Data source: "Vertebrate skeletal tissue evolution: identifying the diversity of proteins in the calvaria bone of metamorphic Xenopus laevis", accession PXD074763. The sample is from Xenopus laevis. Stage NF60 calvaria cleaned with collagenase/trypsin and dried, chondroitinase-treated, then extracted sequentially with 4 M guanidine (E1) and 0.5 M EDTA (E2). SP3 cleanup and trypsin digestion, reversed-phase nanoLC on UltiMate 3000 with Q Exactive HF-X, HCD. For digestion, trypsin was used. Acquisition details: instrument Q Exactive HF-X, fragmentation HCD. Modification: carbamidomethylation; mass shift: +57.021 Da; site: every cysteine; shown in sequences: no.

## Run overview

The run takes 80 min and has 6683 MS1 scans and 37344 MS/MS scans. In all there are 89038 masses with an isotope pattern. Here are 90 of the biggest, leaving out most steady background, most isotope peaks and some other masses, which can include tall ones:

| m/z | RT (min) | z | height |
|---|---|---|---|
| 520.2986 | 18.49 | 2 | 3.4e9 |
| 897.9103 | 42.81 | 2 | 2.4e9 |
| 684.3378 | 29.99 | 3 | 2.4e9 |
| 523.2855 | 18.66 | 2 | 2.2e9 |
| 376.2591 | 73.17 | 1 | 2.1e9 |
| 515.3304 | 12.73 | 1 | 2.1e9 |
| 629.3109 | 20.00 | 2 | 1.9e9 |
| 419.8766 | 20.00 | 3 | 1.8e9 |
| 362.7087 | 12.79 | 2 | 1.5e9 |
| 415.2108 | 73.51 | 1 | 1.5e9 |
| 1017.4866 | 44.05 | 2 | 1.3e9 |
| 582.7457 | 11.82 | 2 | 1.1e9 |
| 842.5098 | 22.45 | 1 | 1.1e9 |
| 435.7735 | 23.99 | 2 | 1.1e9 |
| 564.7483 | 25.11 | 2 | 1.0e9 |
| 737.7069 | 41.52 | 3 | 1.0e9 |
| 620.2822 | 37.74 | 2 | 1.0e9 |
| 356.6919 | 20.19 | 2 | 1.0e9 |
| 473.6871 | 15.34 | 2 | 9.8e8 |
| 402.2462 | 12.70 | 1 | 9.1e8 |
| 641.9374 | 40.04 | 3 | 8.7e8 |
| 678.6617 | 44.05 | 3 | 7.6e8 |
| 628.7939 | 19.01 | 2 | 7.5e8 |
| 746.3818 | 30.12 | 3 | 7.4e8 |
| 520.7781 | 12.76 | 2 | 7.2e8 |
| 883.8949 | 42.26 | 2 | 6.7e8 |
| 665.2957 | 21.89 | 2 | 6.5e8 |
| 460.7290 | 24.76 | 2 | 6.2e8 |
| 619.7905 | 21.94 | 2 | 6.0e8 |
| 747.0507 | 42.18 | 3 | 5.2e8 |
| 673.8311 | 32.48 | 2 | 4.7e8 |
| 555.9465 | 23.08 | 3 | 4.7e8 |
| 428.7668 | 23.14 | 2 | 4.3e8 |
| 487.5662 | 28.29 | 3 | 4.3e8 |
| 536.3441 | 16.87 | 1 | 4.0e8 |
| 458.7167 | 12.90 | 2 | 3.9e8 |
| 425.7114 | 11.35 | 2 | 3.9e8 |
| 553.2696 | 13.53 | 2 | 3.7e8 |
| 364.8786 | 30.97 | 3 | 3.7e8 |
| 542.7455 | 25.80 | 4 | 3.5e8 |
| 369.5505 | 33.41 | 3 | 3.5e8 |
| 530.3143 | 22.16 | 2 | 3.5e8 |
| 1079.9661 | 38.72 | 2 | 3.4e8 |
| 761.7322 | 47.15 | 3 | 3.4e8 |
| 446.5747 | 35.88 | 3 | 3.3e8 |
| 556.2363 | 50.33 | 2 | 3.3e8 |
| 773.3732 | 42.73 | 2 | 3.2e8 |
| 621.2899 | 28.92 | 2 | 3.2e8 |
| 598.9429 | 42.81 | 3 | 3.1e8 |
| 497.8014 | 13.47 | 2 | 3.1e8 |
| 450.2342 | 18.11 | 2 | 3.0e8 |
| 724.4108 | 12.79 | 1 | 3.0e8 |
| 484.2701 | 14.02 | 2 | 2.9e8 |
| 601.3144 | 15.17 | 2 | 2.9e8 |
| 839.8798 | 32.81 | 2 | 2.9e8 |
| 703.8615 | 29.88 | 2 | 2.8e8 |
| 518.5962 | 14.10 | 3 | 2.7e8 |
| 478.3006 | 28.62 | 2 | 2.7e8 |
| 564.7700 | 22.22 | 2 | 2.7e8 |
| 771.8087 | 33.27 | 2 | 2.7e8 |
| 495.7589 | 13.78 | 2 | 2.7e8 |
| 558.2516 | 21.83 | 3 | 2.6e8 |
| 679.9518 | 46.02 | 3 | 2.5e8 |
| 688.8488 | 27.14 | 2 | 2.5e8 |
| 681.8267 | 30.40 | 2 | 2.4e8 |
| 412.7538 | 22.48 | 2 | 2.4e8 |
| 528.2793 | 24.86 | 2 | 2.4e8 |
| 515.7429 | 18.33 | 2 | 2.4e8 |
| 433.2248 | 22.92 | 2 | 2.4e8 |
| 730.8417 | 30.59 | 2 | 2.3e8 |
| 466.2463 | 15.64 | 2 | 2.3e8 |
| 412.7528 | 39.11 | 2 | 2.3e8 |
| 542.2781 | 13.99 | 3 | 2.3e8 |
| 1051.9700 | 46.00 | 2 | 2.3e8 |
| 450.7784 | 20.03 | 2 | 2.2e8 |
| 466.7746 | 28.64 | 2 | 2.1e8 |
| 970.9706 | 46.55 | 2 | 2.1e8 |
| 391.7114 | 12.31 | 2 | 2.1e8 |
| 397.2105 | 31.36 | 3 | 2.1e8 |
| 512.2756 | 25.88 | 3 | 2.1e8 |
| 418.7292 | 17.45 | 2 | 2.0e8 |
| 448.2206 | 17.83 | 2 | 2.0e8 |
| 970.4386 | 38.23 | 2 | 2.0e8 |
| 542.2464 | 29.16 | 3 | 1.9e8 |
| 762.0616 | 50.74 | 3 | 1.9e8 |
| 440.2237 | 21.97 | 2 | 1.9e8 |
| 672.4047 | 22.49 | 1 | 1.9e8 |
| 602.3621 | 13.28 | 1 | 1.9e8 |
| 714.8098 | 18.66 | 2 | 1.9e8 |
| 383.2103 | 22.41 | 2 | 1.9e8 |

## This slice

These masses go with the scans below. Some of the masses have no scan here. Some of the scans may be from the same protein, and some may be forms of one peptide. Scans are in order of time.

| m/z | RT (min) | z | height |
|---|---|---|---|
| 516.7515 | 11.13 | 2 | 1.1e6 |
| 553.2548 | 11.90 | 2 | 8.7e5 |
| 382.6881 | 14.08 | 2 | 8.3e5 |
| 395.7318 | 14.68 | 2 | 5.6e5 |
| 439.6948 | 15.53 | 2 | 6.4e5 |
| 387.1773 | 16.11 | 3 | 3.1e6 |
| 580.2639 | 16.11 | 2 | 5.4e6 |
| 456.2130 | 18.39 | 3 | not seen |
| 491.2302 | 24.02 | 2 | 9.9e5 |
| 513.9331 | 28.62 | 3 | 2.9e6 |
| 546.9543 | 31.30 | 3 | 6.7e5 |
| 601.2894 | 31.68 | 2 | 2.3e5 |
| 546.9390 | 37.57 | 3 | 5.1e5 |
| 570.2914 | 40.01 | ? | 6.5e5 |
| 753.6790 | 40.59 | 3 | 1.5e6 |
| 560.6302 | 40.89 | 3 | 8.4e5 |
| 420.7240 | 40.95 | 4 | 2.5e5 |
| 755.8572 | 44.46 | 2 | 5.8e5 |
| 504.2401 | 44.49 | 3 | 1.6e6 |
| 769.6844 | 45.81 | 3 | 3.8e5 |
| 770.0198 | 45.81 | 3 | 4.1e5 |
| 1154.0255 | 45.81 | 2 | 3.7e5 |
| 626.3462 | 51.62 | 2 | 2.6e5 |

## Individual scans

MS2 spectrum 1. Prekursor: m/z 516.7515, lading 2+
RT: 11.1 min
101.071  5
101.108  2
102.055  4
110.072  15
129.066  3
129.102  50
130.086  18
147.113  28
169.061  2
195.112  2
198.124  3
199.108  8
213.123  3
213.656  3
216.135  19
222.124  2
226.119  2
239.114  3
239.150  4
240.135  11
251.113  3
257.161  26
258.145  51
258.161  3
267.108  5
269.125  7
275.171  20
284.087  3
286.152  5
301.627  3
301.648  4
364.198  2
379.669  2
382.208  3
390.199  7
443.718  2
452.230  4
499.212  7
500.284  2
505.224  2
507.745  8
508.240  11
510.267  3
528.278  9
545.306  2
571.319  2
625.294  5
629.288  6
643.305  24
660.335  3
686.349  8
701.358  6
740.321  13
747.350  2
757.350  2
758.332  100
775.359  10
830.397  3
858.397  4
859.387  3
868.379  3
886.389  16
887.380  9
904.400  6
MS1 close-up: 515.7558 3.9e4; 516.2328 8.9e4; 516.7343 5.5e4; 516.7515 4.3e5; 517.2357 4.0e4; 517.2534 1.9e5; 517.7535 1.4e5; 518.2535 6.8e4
Potential peptides:
* ERLEDDQK | firm, 99%
Source protein: Secretogranin II L homeolog isoform X1 (scg2.L, A0A8J0V8N3)
Explained peaks:
- 147.113: y1 +K
- 275.171: y2 +Q
- 390.199: y3 +D
- 505.224: y4 +D
- 747.350: y6 +LE
- 452.230: y7++ +R
- 286.152: b2 +ER
- 528.278: b4 +LE
- 643.305: b5 +D
- 758.332: b6 +D
- 379.669: b6++
- 886.389: b7 +Q
- 129.102: y1-H2O
- 130.086: y1-NH3
- 257.161: y2-H2O
- 258.145: y2-NH3
- 443.718: y7-NH3++
- 269.125: b2-NH3
- 382.208: b3-NH3
- 510.267: b4-H2O
- 625.294: b5-H2O
- 740.321: b6-H2O
- 868.379: b7-H2O
- 102.055: a1
- 500.284: a4
- 858.397: a7
- 507.745: parent-H2O++
- 508.240: parent-NH3++
- 101.071: immonium Q
- 101.108: immonium K

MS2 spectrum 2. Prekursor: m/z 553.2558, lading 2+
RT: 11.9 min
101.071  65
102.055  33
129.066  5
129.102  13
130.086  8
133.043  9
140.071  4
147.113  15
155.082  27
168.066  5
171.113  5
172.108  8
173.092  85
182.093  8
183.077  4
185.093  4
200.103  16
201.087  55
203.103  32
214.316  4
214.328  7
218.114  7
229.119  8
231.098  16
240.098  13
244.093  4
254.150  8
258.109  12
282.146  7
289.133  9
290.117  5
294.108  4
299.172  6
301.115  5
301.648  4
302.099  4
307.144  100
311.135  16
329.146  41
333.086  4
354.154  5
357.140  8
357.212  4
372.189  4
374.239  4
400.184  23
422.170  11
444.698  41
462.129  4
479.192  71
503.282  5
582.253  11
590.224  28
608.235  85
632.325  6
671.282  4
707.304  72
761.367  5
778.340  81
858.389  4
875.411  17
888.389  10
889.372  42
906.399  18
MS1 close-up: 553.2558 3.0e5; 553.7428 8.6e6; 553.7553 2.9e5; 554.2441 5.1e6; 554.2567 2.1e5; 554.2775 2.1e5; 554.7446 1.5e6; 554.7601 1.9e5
Potential peptides:
* TENEEEQVK | good, 90%
Source protein: peptidylprolyl isomerase (fkbp7.L, Q6DED4)
Explained peaks:
- 147.113: y1 +K
- 374.239: y3 +QV
- 503.282: y4 +E
- 632.325: y5 +E
- 761.367: y6 +E
- 875.411: y7 +N
- 231.098: b2 +TE
- 129.102: y1-H2O
- 130.086: y1-NH3
- 357.212: y3-NH3
- 858.389: y7-NH3
- 203.103: a2
- 101.071: immonium Q
- 102.055: immonium E
Likely co-fragmented peptide: AEQAVEGDCK, charge 2, m/z 553.74; its peaks: b2 201.087, y2 307.144, b3 329.146, b4 400.184, y3 422.170, y4 479.192, y5 608.235, y6 707.304, y7 778.340, y8 906.399

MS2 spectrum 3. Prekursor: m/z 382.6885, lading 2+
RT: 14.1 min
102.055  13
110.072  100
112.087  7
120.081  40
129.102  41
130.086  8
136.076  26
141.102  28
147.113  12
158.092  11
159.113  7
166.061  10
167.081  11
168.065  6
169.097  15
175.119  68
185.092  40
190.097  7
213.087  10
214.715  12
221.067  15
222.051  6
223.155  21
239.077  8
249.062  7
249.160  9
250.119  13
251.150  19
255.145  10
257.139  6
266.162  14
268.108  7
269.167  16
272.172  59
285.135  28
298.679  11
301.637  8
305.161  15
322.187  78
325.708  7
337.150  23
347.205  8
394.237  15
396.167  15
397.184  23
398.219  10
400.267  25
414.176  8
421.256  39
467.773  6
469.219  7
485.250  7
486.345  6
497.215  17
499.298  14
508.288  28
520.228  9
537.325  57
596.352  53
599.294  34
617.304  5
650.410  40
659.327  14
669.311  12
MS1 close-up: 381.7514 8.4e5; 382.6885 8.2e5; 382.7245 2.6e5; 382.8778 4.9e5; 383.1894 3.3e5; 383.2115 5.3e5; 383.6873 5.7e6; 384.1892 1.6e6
Potential peptides: no reliable match

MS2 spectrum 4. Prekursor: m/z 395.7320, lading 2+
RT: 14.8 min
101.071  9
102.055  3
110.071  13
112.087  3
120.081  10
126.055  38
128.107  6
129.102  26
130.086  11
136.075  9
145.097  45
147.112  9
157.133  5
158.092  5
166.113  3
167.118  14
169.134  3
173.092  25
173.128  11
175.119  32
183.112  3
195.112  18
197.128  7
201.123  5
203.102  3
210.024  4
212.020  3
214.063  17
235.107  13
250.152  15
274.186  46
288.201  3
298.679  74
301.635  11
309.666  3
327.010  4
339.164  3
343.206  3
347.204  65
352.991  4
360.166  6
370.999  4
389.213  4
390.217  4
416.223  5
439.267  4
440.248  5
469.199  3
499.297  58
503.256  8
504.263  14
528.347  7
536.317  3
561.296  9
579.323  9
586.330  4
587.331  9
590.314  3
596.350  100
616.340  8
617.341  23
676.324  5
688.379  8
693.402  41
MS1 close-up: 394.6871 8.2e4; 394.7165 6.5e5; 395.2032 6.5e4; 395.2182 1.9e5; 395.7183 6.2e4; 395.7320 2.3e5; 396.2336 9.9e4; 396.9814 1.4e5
Potential peptides:
* PPPPINR | good, 95%
Source protein: Neuroblastoma suppressor of tumorigenicity 1 (nbl1.S, A0A1L8FHM0)
Explained peaks:
- 175.119: y1 +R
- 499.297: y4 +PIN
- 250.152: y4++
- 596.350: y5 +P
- 298.679: y5++
- 693.402: y6 +P
- 347.204: y6++
- 195.112: b2 +PP
- 389.213: b4 +PP
- 616.340: b6 +IN
- 158.092: y1-NH3
- 579.323: y5-NH3
- 167.118: a2
- 112.087: immonium R-NH3

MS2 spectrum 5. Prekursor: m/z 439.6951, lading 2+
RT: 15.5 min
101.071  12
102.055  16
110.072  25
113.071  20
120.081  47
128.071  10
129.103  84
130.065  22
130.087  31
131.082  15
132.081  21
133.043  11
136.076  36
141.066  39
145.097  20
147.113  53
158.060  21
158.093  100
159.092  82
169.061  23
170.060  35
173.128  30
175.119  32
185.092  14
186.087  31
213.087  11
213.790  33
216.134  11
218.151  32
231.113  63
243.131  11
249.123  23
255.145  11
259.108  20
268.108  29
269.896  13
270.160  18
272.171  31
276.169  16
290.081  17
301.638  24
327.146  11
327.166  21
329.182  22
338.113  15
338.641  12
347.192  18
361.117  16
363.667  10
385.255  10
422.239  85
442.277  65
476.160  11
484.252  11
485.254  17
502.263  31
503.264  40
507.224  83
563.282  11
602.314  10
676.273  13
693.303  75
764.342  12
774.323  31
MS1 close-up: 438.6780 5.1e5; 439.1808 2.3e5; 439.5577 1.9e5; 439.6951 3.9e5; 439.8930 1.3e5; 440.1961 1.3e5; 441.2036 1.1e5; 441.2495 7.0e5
Potential peptides:
* NAWCEAK | firm, 99%
Source protein: Neuroblastoma suppressor of tumorigenicity 1 (nbl1.S, A0A1L8FHM0)
Explained peaks:
- 147.113: y1 +K
- 218.151: y2 +A
- 347.192: y3 +E
- 507.224: y4 +C
- 693.303: y5 +W
- 764.342: y6 +A
- 186.087: b2 +NA
- 129.103: y1-H2O
- 130.087: y1-NH3
- 329.182: y3-H2O
- 676.273: y5-NH3
- 338.641: y5-NH3++
- 169.061: b2-NH3
- 158.093: a2
- 361.117: int(CEA)
- 476.160: int(WCE)
- 102.055: immonium E
- 133.043: immonium C(cam)
- 159.092: immonium W

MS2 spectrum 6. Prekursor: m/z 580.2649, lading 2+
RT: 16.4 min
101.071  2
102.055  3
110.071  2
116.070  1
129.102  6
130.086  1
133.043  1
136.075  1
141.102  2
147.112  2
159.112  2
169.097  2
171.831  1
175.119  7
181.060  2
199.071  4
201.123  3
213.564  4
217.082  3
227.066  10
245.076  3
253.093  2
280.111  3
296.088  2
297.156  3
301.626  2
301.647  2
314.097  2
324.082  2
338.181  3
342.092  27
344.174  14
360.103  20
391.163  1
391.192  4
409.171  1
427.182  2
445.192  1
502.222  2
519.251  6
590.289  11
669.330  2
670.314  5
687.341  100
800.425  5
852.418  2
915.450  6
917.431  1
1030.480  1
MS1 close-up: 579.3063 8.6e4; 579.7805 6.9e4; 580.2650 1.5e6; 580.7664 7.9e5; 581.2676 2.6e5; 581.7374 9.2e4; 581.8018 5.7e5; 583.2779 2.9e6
Potential peptides:
* EDDLPAQSER | firm, 99%
Source protein: Neuroblastoma suppressor of tumorigenicity 1 (nbl1.S, A0A1L8FHM0)
Explained peaks:
- 175.119: y1 +R
- 391.192: y3 +SE
- 519.251: y4 +Q
- 590.289: y5 +A
- 687.341: y6 +P
- 344.174: y6++
- 800.425: y7 +L
- 915.450: y8 +D
- 1030.480: y9 +D
- 245.076: b2 +ED
- 360.103: b3 +D
- 502.222: y4-NH3
- 669.330: y6-H2O
- 670.314: y6-NH3
- 227.066: b2-H2O
- 342.092: b3-H2O
- 102.055: a1
- 217.082: a2
- 141.102: int(PA-CO)
- 169.097: int(PA)
- 297.156: int(PAQ)
- 101.071: immonium Q

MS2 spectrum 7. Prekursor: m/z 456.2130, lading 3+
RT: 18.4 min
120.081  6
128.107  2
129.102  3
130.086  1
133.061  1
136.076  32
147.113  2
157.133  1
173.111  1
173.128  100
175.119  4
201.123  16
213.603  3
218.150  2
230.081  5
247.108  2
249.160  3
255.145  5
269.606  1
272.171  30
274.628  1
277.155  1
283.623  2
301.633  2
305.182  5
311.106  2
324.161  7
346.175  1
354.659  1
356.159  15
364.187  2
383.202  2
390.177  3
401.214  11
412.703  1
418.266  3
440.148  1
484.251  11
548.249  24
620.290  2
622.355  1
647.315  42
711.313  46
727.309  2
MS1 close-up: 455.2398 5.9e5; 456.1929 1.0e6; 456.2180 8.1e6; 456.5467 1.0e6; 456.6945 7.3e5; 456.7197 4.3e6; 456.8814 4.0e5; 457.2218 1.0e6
Potential peptides:
* NDRDEDGFISAK | good, 90%
Source protein: peptidylprolyl isomerase (fkbp7.L, Q6DED4)
Explained peaks:
- 147.113: y1 +K
- 218.150: y2 +A
- 305.182: y3 +S
- 418.266: y4 +I
- 622.355: y6 +GF
- 129.102: y1-H2O
- 130.086: y1-NH3
- 201.123: y2-NH3
- 120.081: immonium F

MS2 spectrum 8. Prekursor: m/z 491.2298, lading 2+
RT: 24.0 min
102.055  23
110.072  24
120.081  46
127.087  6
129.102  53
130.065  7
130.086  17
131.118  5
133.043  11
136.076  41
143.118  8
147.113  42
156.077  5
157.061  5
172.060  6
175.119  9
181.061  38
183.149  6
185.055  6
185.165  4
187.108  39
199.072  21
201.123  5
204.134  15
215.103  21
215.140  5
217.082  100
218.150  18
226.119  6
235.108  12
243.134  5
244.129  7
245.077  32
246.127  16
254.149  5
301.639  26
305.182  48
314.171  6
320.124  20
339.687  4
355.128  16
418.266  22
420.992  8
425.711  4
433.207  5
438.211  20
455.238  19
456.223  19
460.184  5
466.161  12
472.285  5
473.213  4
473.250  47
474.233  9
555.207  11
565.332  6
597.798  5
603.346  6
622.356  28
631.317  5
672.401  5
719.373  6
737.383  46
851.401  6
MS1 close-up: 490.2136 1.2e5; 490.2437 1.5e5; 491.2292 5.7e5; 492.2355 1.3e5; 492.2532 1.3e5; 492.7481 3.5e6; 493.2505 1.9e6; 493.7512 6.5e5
Relative to scan 7, the neutral mass is about 385.17 Da lighter. The peaks in common include scan 7's y1, y2, y3, y4 and y6.
Potential peptides:
* DEDGFISAK | firm, 99%
Source protein: peptidylprolyl isomerase (fkbp7.L, Q6DED4)
Explained peaks:
- 147.113: y1 +K
- 218.150: y2 +A
- 305.182: y3 +S
- 418.266: y4 +I
- 565.332: y5 +F
- 622.356: y6 +G
- 737.383: y7 +D
- 245.077: b2 +DE
- 129.102: y1-H2O
- 130.086: y1-NH3
- 201.123: y2-NH3
- 719.373: y7-H2O
- 217.082: a2
- 320.124: int(DGF)
- 433.207: int(DGFI)
- 102.055: immonium E
- 120.081: immonium F

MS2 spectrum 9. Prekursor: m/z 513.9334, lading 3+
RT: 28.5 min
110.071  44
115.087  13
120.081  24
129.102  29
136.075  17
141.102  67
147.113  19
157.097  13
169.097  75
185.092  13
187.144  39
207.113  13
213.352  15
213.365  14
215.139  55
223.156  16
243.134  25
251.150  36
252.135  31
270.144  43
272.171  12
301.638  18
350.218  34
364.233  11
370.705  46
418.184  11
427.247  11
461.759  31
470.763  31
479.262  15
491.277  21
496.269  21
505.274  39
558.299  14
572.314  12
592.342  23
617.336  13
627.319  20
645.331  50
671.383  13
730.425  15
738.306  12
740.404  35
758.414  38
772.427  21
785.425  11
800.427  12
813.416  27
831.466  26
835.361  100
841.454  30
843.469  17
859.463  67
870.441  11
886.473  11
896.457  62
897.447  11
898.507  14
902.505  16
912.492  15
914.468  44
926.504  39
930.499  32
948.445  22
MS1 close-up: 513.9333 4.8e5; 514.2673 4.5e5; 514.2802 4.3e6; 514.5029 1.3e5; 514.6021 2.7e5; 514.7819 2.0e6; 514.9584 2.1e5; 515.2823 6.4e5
Potential peptides:
* IEVLHLPSECSQK | good, 90%
Source protein: peptidylprolyl isomerase (fkbp7.L, Q6DED4)
Explained peaks:
- 147.113: y1 +K
- 738.306: y6
- 835.361: y7 +P
- 418.184: y7++
- 948.445: y8 +L
- 243.134: b2 +IE
- 592.342: b5 +VLH
- 129.102: y1-H2O
- 215.139: a2
- 110.071: immonium H

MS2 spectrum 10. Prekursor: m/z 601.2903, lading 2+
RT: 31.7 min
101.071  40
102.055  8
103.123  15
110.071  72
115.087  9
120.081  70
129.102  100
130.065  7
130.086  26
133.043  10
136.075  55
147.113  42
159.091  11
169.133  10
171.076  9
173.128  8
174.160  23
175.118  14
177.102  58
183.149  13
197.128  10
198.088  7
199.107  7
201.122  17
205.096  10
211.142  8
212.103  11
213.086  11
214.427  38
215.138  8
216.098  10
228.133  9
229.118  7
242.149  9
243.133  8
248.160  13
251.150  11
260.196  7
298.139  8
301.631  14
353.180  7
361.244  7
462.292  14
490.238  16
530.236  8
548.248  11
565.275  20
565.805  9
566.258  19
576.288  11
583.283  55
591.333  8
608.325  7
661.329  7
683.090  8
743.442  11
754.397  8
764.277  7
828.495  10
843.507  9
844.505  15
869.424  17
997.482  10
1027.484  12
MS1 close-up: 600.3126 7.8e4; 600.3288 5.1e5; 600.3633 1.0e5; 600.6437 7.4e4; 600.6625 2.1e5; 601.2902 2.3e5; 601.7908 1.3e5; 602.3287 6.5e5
Potential peptides:
* GFQDYETLTK | firm, 99%
Source protein: Secretogranin II L homeolog isoform X1 (scg2.L, A0A8J0V8N3)
Explained peaks:
- 147.113: y1 +K
- 248.160: y2 +T
- 361.244: y3 +L
- 462.292: y4 +T
- 591.333: y5 +E
- 754.397: y6 +Y
- 869.424: y7 +D
- 997.482: y8 +Q
- 205.096: b2 +GF
- 129.102: y1-H2O
- 130.086: y1-NH3
- 490.238: y8-H2O++
- 177.102: a2
- 101.071: immonium Q
- 102.055: immonium E
- 120.081: immonium F
- 136.075: immonium Y

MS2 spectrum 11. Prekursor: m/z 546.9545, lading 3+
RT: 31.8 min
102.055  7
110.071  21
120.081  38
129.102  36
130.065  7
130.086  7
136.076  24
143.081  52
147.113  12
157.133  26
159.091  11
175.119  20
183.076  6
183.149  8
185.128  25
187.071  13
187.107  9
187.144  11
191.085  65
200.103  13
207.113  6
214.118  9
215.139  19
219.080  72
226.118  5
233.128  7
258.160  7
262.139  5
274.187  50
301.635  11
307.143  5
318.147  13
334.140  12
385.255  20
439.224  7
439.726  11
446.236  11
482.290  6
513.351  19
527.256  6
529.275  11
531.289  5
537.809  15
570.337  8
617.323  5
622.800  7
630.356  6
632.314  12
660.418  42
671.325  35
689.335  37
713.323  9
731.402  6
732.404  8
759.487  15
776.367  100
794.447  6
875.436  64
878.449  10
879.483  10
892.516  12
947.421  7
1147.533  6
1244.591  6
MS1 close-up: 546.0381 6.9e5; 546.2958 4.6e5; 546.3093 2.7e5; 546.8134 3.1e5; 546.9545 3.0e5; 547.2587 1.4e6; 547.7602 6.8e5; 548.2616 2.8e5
Potential peptides:
* AIIPPSLAYGEAGHDK | firm, 99%
Source protein: peptidylprolyl isomerase (fkbp7.L, Q6DED4)
Explained peaks:
- 147.113: y1 +K
- 262.139: y2 +D
- 200.103: y3++ +H
- 527.256: y5 +AG
- 713.323: y7 +GE
- 947.421: y9 +AY
- 1147.533: y11 +SL
- 1244.591: y12 +P
- 622.800: y12++
- 671.325: y13++ +P
- 185.128: b2 +AI
- 129.102: y1-H2O
- 130.086: y1-NH3
- 157.133: a2
- 102.055: immonium E
- 110.071: immonium H
- 136.076: immonium Y

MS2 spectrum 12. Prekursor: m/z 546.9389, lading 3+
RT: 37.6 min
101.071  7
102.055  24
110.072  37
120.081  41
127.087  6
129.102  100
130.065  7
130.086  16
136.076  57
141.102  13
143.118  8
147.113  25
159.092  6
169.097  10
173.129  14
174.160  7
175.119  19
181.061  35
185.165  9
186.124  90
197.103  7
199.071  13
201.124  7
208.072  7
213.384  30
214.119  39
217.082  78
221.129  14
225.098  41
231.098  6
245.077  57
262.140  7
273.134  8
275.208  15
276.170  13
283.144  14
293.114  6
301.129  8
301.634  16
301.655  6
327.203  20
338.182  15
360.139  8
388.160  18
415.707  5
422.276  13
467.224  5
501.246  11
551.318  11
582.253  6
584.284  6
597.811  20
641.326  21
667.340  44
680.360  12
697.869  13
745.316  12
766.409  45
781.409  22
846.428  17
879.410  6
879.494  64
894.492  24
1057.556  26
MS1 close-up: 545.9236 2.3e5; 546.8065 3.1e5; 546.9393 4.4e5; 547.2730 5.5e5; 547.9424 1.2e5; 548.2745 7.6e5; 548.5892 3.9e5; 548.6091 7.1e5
Potential peptides:
* DEISHYLTEEFKK | firm, 99%
Source protein: peptidylprolyl isomerase (fkbp7.L, Q6DED4)
Explained peaks:
- 147.113: y1 +K
- 275.208: y2 +K
- 422.276: y3 +F
- 551.318: y4 +E
- 680.360: y5 +E
- 781.409: y6 +T
- 894.492: y7 +L
- 1057.556: y8 +Y
- 597.811: y9++ +H
- 641.326: y10++ +S
- 697.869: y11++ +I
- 245.077: b2 +DE
- 582.253: b5 +ISH
- 745.316: b6 +Y
- 129.102: y1-H2O
- 130.086: y1-NH3
- 217.082: a2
- 338.182: int(ISH)
- 360.139: int(TEE)
- 388.160: int(SHY)
- 501.246: int(ISHY)
- 102.055: immonium E
- 110.072: immonium H
- 120.081: immonium F
- 136.076: immonium Y
Likely co-fragmented peptide: NVLVSLYER, charge 2, m/z 546.81; its peaks: y1 175.119, b2 214.119, b3 327.203, y3 467.224, y5 667.340, y6 766.409, y7 879.494

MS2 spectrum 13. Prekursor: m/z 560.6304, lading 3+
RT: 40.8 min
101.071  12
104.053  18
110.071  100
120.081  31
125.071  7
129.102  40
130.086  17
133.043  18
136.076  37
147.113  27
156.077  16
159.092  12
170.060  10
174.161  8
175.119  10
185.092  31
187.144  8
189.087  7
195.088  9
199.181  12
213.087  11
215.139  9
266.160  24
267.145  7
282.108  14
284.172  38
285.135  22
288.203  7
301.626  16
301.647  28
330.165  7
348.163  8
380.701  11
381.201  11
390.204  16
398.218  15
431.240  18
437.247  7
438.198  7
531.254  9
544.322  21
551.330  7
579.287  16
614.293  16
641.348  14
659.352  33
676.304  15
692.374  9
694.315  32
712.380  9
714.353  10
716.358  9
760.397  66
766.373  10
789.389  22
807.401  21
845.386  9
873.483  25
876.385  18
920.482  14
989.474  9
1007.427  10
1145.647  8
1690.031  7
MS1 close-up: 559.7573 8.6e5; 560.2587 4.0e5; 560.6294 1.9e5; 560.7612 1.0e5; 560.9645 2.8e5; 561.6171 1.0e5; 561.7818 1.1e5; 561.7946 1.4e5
Potential peptides:
* DPSVHGTILTDIFHK | firm, 99%
Source protein: peptidylprolyl isomerase (fkbp7.L, Q6DED4)
Explained peaks:
- 147.113: y1 +K
- 284.172: y2 +H
- 431.240: y3 +F
- 544.322: y4 +I
- 659.352: y5 +D
- 760.397: y6 +T
- 380.701: y6++
- 873.483: y7 +L
- 437.247: y7++
- 641.348: y11++
- 213.087: b2 +DP
- 694.315: b7
- 807.401: b8 +I
- 920.482: b9 +L
- 129.102: y1-H2O
- 130.086: y1-NH3
- 266.160: y2-H2O
- 267.145: y2-NH3
- 282.108: b3-H2O
- 676.304: b7-H2O
- 789.389: b8-H2O
- 185.092: a2
- 187.144: int(TI-CO)
- 195.088: int(HG)
- 215.139: int(TI)
- 285.135: int(FH)
- 330.165: int(LTD)
- 398.218: int(IFH)
- 579.287: int(PSVHGT)
- 110.071: immonium H
- 120.081: immonium F

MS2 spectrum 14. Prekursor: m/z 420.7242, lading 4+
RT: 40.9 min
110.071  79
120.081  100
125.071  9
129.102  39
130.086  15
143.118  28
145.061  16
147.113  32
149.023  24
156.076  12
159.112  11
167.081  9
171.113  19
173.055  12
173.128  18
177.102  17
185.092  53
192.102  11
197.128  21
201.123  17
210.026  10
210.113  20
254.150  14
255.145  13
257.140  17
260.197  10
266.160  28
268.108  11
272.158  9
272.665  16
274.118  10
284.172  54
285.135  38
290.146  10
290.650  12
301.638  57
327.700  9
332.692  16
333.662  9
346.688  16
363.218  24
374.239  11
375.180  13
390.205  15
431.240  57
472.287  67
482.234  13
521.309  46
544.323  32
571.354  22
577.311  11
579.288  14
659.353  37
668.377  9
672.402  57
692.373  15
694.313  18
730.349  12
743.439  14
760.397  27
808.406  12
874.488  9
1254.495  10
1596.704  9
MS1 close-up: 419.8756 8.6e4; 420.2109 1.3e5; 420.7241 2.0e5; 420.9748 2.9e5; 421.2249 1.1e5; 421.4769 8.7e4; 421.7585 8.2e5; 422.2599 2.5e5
Same neutral mass as scan 13, at another charge and at about the same time. Shared peaks include that scan's b7, y1, y2, y3, y4, y5 and y6.
Potential peptides:
* DPSVHGTILTDIFHK | firm, 99%
Source protein: peptidylprolyl isomerase (fkbp7.L, Q6DED4)
Explained peaks:
- 147.113: y1 +K
- 284.172: y2 +H
- 431.240: y3 +F
- 544.323: y4 +I
- 272.665: y4++
- 659.353: y5 +D
- 760.397: y6 +T
- 694.313: b7
- 129.102: y1-H2O
- 130.086: y1-NH3
- 266.160: y2-H2O
- 185.092: a2
- 254.150: int(GTI-H2O)
- 272.158: int(GTI)
- 579.288: int(PSVHGT)
- 110.071: immonium H
- 120.081: immonium F

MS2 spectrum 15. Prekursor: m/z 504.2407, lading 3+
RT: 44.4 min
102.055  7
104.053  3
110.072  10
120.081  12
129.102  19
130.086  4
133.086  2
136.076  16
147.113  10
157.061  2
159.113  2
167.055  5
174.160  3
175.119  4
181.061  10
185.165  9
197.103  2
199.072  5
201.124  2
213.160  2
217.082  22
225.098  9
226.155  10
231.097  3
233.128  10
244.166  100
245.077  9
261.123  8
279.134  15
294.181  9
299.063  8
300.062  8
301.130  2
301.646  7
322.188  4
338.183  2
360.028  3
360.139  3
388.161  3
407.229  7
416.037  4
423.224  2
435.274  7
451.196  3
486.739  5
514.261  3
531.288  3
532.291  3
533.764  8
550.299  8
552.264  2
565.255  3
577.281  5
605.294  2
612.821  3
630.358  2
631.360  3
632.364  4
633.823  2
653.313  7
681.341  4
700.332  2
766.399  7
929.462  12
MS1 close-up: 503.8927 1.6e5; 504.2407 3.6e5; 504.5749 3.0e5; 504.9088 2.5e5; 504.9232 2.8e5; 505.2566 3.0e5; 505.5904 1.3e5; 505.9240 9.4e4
Relative to scan 12, the neutral mass is about 128.09 Da lighter. Shared peaks include that scan's b2 and y1. Shifted by that mass: scan 12's y3 to 294.181 (y2 here), y4 to 423.224 (y3 here), y5 to 552.264 (y4 here), y6 to 653.313 (y5 here), y7 to 766.399 (y6 here).
Potential peptides:
* DEISHYLTEEFK | firm, 99%
Source protein: peptidylprolyl isomerase (fkbp7.L, Q6DED4)
Explained peaks:
- 147.113: y1 +K
- 294.181: y2 +F
- 423.224: y3 +E
- 552.264: y4 +E
- 653.313: y5 +T
- 766.399: y6 +L
- 929.462: y7 +Y
- 533.764: y8++ +H
- 577.281: y9++ +S
- 633.823: y10++ +I
- 245.077: b2 +DE
- 129.102: y1-H2O
- 130.086: y1-NH3
- 217.082: a2
- 338.183: int(ISH)
- 360.139: int(TEE)
- 388.161: int(SHY)
- 102.055: immonium E
- 110.072: immonium H
- 120.081: immonium F
- 136.076: immonium Y

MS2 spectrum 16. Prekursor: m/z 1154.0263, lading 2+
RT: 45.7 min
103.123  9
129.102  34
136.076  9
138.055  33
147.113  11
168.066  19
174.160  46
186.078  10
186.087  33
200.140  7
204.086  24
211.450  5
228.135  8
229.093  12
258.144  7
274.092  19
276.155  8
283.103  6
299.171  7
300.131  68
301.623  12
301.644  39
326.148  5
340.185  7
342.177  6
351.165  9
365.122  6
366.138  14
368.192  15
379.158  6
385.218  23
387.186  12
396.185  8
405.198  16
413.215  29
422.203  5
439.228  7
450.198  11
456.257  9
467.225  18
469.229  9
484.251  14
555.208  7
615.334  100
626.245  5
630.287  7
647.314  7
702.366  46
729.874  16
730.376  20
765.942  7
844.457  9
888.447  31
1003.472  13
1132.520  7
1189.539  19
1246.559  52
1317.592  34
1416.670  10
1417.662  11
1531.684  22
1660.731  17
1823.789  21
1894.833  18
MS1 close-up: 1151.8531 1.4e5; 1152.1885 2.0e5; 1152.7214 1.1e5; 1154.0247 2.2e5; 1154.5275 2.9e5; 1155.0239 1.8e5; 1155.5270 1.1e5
Potential peptides:
* ANNIAYEDVAGGEDWSPIEEK | firm, 99%
Source protein: Secretogranin II L homeolog isoform X1 (scg2.L, A0A8J0V8N3)
Explained peaks:
- 147.113: y1 +K
- 276.155: y2 +E
- 405.198: y3 +E
- 615.334: y5 +PI
- 702.366: y6 +S
- 888.447: y7 +W
- 1003.472: y8 +D
- 1132.520: y9 +E
- 1189.539: y10 +G
- 1246.559: y11 +G
- 1317.592: y12 +A
- 1416.670: y13 +V
- 1531.684: y14 +D
- 1660.731: y15 +E
- 1823.789: y16 +Y
- 1894.833: y17 +A
- 186.087: b2 +AN
- 300.131: b3 +N
- 413.215: b4 +I
- 484.251: b5 +A
- 647.314: b6 +Y
- 129.102: y1-H2O
- 258.144: y2-H2O
- 387.186: y3-H2O
- 283.103: b3-NH3
- 396.185: b4-NH3
- 467.225: b5-NH3
- 630.287: b6-NH3
- 385.218: a4
- 456.257: a5
- 200.140: int(NI-CO)
- 228.135: int(NI)
- 229.093: int(NN)
- 299.171: int(NIA)
- 340.185: int(PIE)
- 342.177: int(NNI)
- 469.229: int(PIEE)
- 136.076: immonium Y
- 1417.662: y13 isotope

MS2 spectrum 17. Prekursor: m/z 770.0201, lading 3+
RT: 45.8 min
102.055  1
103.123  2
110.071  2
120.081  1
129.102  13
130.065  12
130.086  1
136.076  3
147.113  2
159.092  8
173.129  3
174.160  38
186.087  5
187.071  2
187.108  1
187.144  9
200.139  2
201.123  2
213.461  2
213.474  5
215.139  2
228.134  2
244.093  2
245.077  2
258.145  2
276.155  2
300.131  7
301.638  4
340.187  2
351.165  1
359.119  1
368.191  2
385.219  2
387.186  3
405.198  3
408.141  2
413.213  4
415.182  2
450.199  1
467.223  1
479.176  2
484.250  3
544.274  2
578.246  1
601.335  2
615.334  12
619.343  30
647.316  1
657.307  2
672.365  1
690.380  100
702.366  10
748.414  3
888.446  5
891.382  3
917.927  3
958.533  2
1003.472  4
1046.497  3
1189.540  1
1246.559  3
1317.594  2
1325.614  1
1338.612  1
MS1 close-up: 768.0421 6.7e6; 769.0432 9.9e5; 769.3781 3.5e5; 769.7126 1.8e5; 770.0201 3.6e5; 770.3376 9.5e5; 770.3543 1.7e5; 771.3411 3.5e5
Potential peptides:
* ANNIAYEDVAGGEDWSPIEEK as its M+1 isotope | firm, 99%
Source protein: Secretogranin II L homeolog isoform X1 (scg2.L, A0A8J0V8N3)
Explained peaks:
- 147.113: y1 +K
- 276.155: y2 +E
- 405.198: y3 +E
- 615.334: y5 +PI
- 702.366: y6 +S
- 888.446: y7 +W
- 1003.472: y8 +D
- 1189.540: y10 +GE
- 1246.559: y11 +G
- 1317.594: y12 +A
- 186.087: b2 +AN
- 300.131: b3 +N
- 413.213: b4 +I
- 484.250: b5 +A
- 647.316: b6 +Y
- 891.382: b8 +ED
- 129.102: y1-H2O
- 130.086: y1-NH3
- 258.145: y2-H2O
- 387.186: y3-H2O
- 467.223: b5-NH3
- 385.219: a4
- 228.134: int(VAG)
- 244.093: int(GGE)
- 340.187: int(PIE)
- 359.119: int(GGED)
- 408.141: int(YED)
- 415.182: int(EDVA)
- 479.176: int(AYED)
- 102.055: immonium E
- 136.076: immonium Y
- 159.092: immonium W

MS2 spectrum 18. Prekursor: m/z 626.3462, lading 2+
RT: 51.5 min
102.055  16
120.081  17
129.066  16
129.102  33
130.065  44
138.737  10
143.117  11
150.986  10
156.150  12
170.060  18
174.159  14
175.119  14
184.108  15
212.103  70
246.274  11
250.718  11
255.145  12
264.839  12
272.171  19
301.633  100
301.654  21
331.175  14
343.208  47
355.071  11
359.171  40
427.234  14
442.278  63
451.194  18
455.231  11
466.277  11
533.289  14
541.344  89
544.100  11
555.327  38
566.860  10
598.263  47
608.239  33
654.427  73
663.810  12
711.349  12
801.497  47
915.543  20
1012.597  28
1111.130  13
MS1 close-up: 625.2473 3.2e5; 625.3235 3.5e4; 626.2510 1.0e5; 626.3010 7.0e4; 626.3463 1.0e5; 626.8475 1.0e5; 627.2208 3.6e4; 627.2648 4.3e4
Potential peptides: none found

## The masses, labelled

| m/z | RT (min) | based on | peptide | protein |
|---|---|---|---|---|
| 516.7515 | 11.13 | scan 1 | ERLEDDQK | scg2.L |
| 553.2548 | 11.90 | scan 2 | TENEEEQVK | fkbp7.L |
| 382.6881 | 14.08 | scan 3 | unlabelled | - |
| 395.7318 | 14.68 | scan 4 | PPPPINR | nbl1.S |
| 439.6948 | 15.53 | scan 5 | NAWCEAK | nbl1.S |
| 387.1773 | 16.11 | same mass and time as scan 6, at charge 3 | EDDLPAQSER | nbl1.S |
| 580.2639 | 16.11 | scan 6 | EDDLPAQSER | nbl1.S |
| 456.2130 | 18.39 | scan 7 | NDRDEDGFISAK | fkbp7.L |
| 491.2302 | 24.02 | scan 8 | DEDGFISAK | fkbp7.L |
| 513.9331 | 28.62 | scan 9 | IEVLHLPSECSQK | fkbp7.L |
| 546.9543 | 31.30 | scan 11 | AIIPPSLAYGEAGHDK | fkbp7.L |
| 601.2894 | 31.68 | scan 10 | GFQDYETLTK | scg2.L |
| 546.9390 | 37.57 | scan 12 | DEISHYLTEEFKK | fkbp7.L |
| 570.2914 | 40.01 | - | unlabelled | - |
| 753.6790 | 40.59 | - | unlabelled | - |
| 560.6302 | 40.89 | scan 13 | DPSVHGTILTDIFHK | fkbp7.L |
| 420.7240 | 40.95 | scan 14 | DPSVHGTILTDIFHK | fkbp7.L |
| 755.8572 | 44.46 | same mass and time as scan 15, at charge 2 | DEISHYLTEEFK | fkbp7.L |
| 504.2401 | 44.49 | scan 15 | DEISHYLTEEFK | fkbp7.L |
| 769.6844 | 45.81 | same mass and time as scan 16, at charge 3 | ANNIAYEDVAGGEDWSPIEEK | scg2.L |
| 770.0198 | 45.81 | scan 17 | ANNIAYEDVAGGEDWSPIEEK as its M+1 isotope | scg2.L |
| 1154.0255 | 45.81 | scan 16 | ANNIAYEDVAGGEDWSPIEEK | scg2.L |
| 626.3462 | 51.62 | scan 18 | unlabelled | - |

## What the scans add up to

- Scans 1, 10, 16 and 17: 3 peptides of Secretogranin II L homeolog isoform X1 (scg2.L, A0A8J0V8N3). These scans cover residues 233-240, 252-272 and 561-570 of its 622 residues.
- Scans 2, 7, 8, 9, 11, 12, 13, 14 and 15: 8 peptides of peptidylprolyl isomerase (fkbp7.L, Q6DED4). These scans cover residues 55-76, 138-153, 193-205 and 211-237 of its 247 residues.
- Scans 4, 5 and 6: 3 peptides of Neuroblastoma suppressor of tumorigenicity 1 (nbl1.S, A0A1L8FHM0). These scans cover residues 18-24, 32-38 and 156-165 of its 171 residues.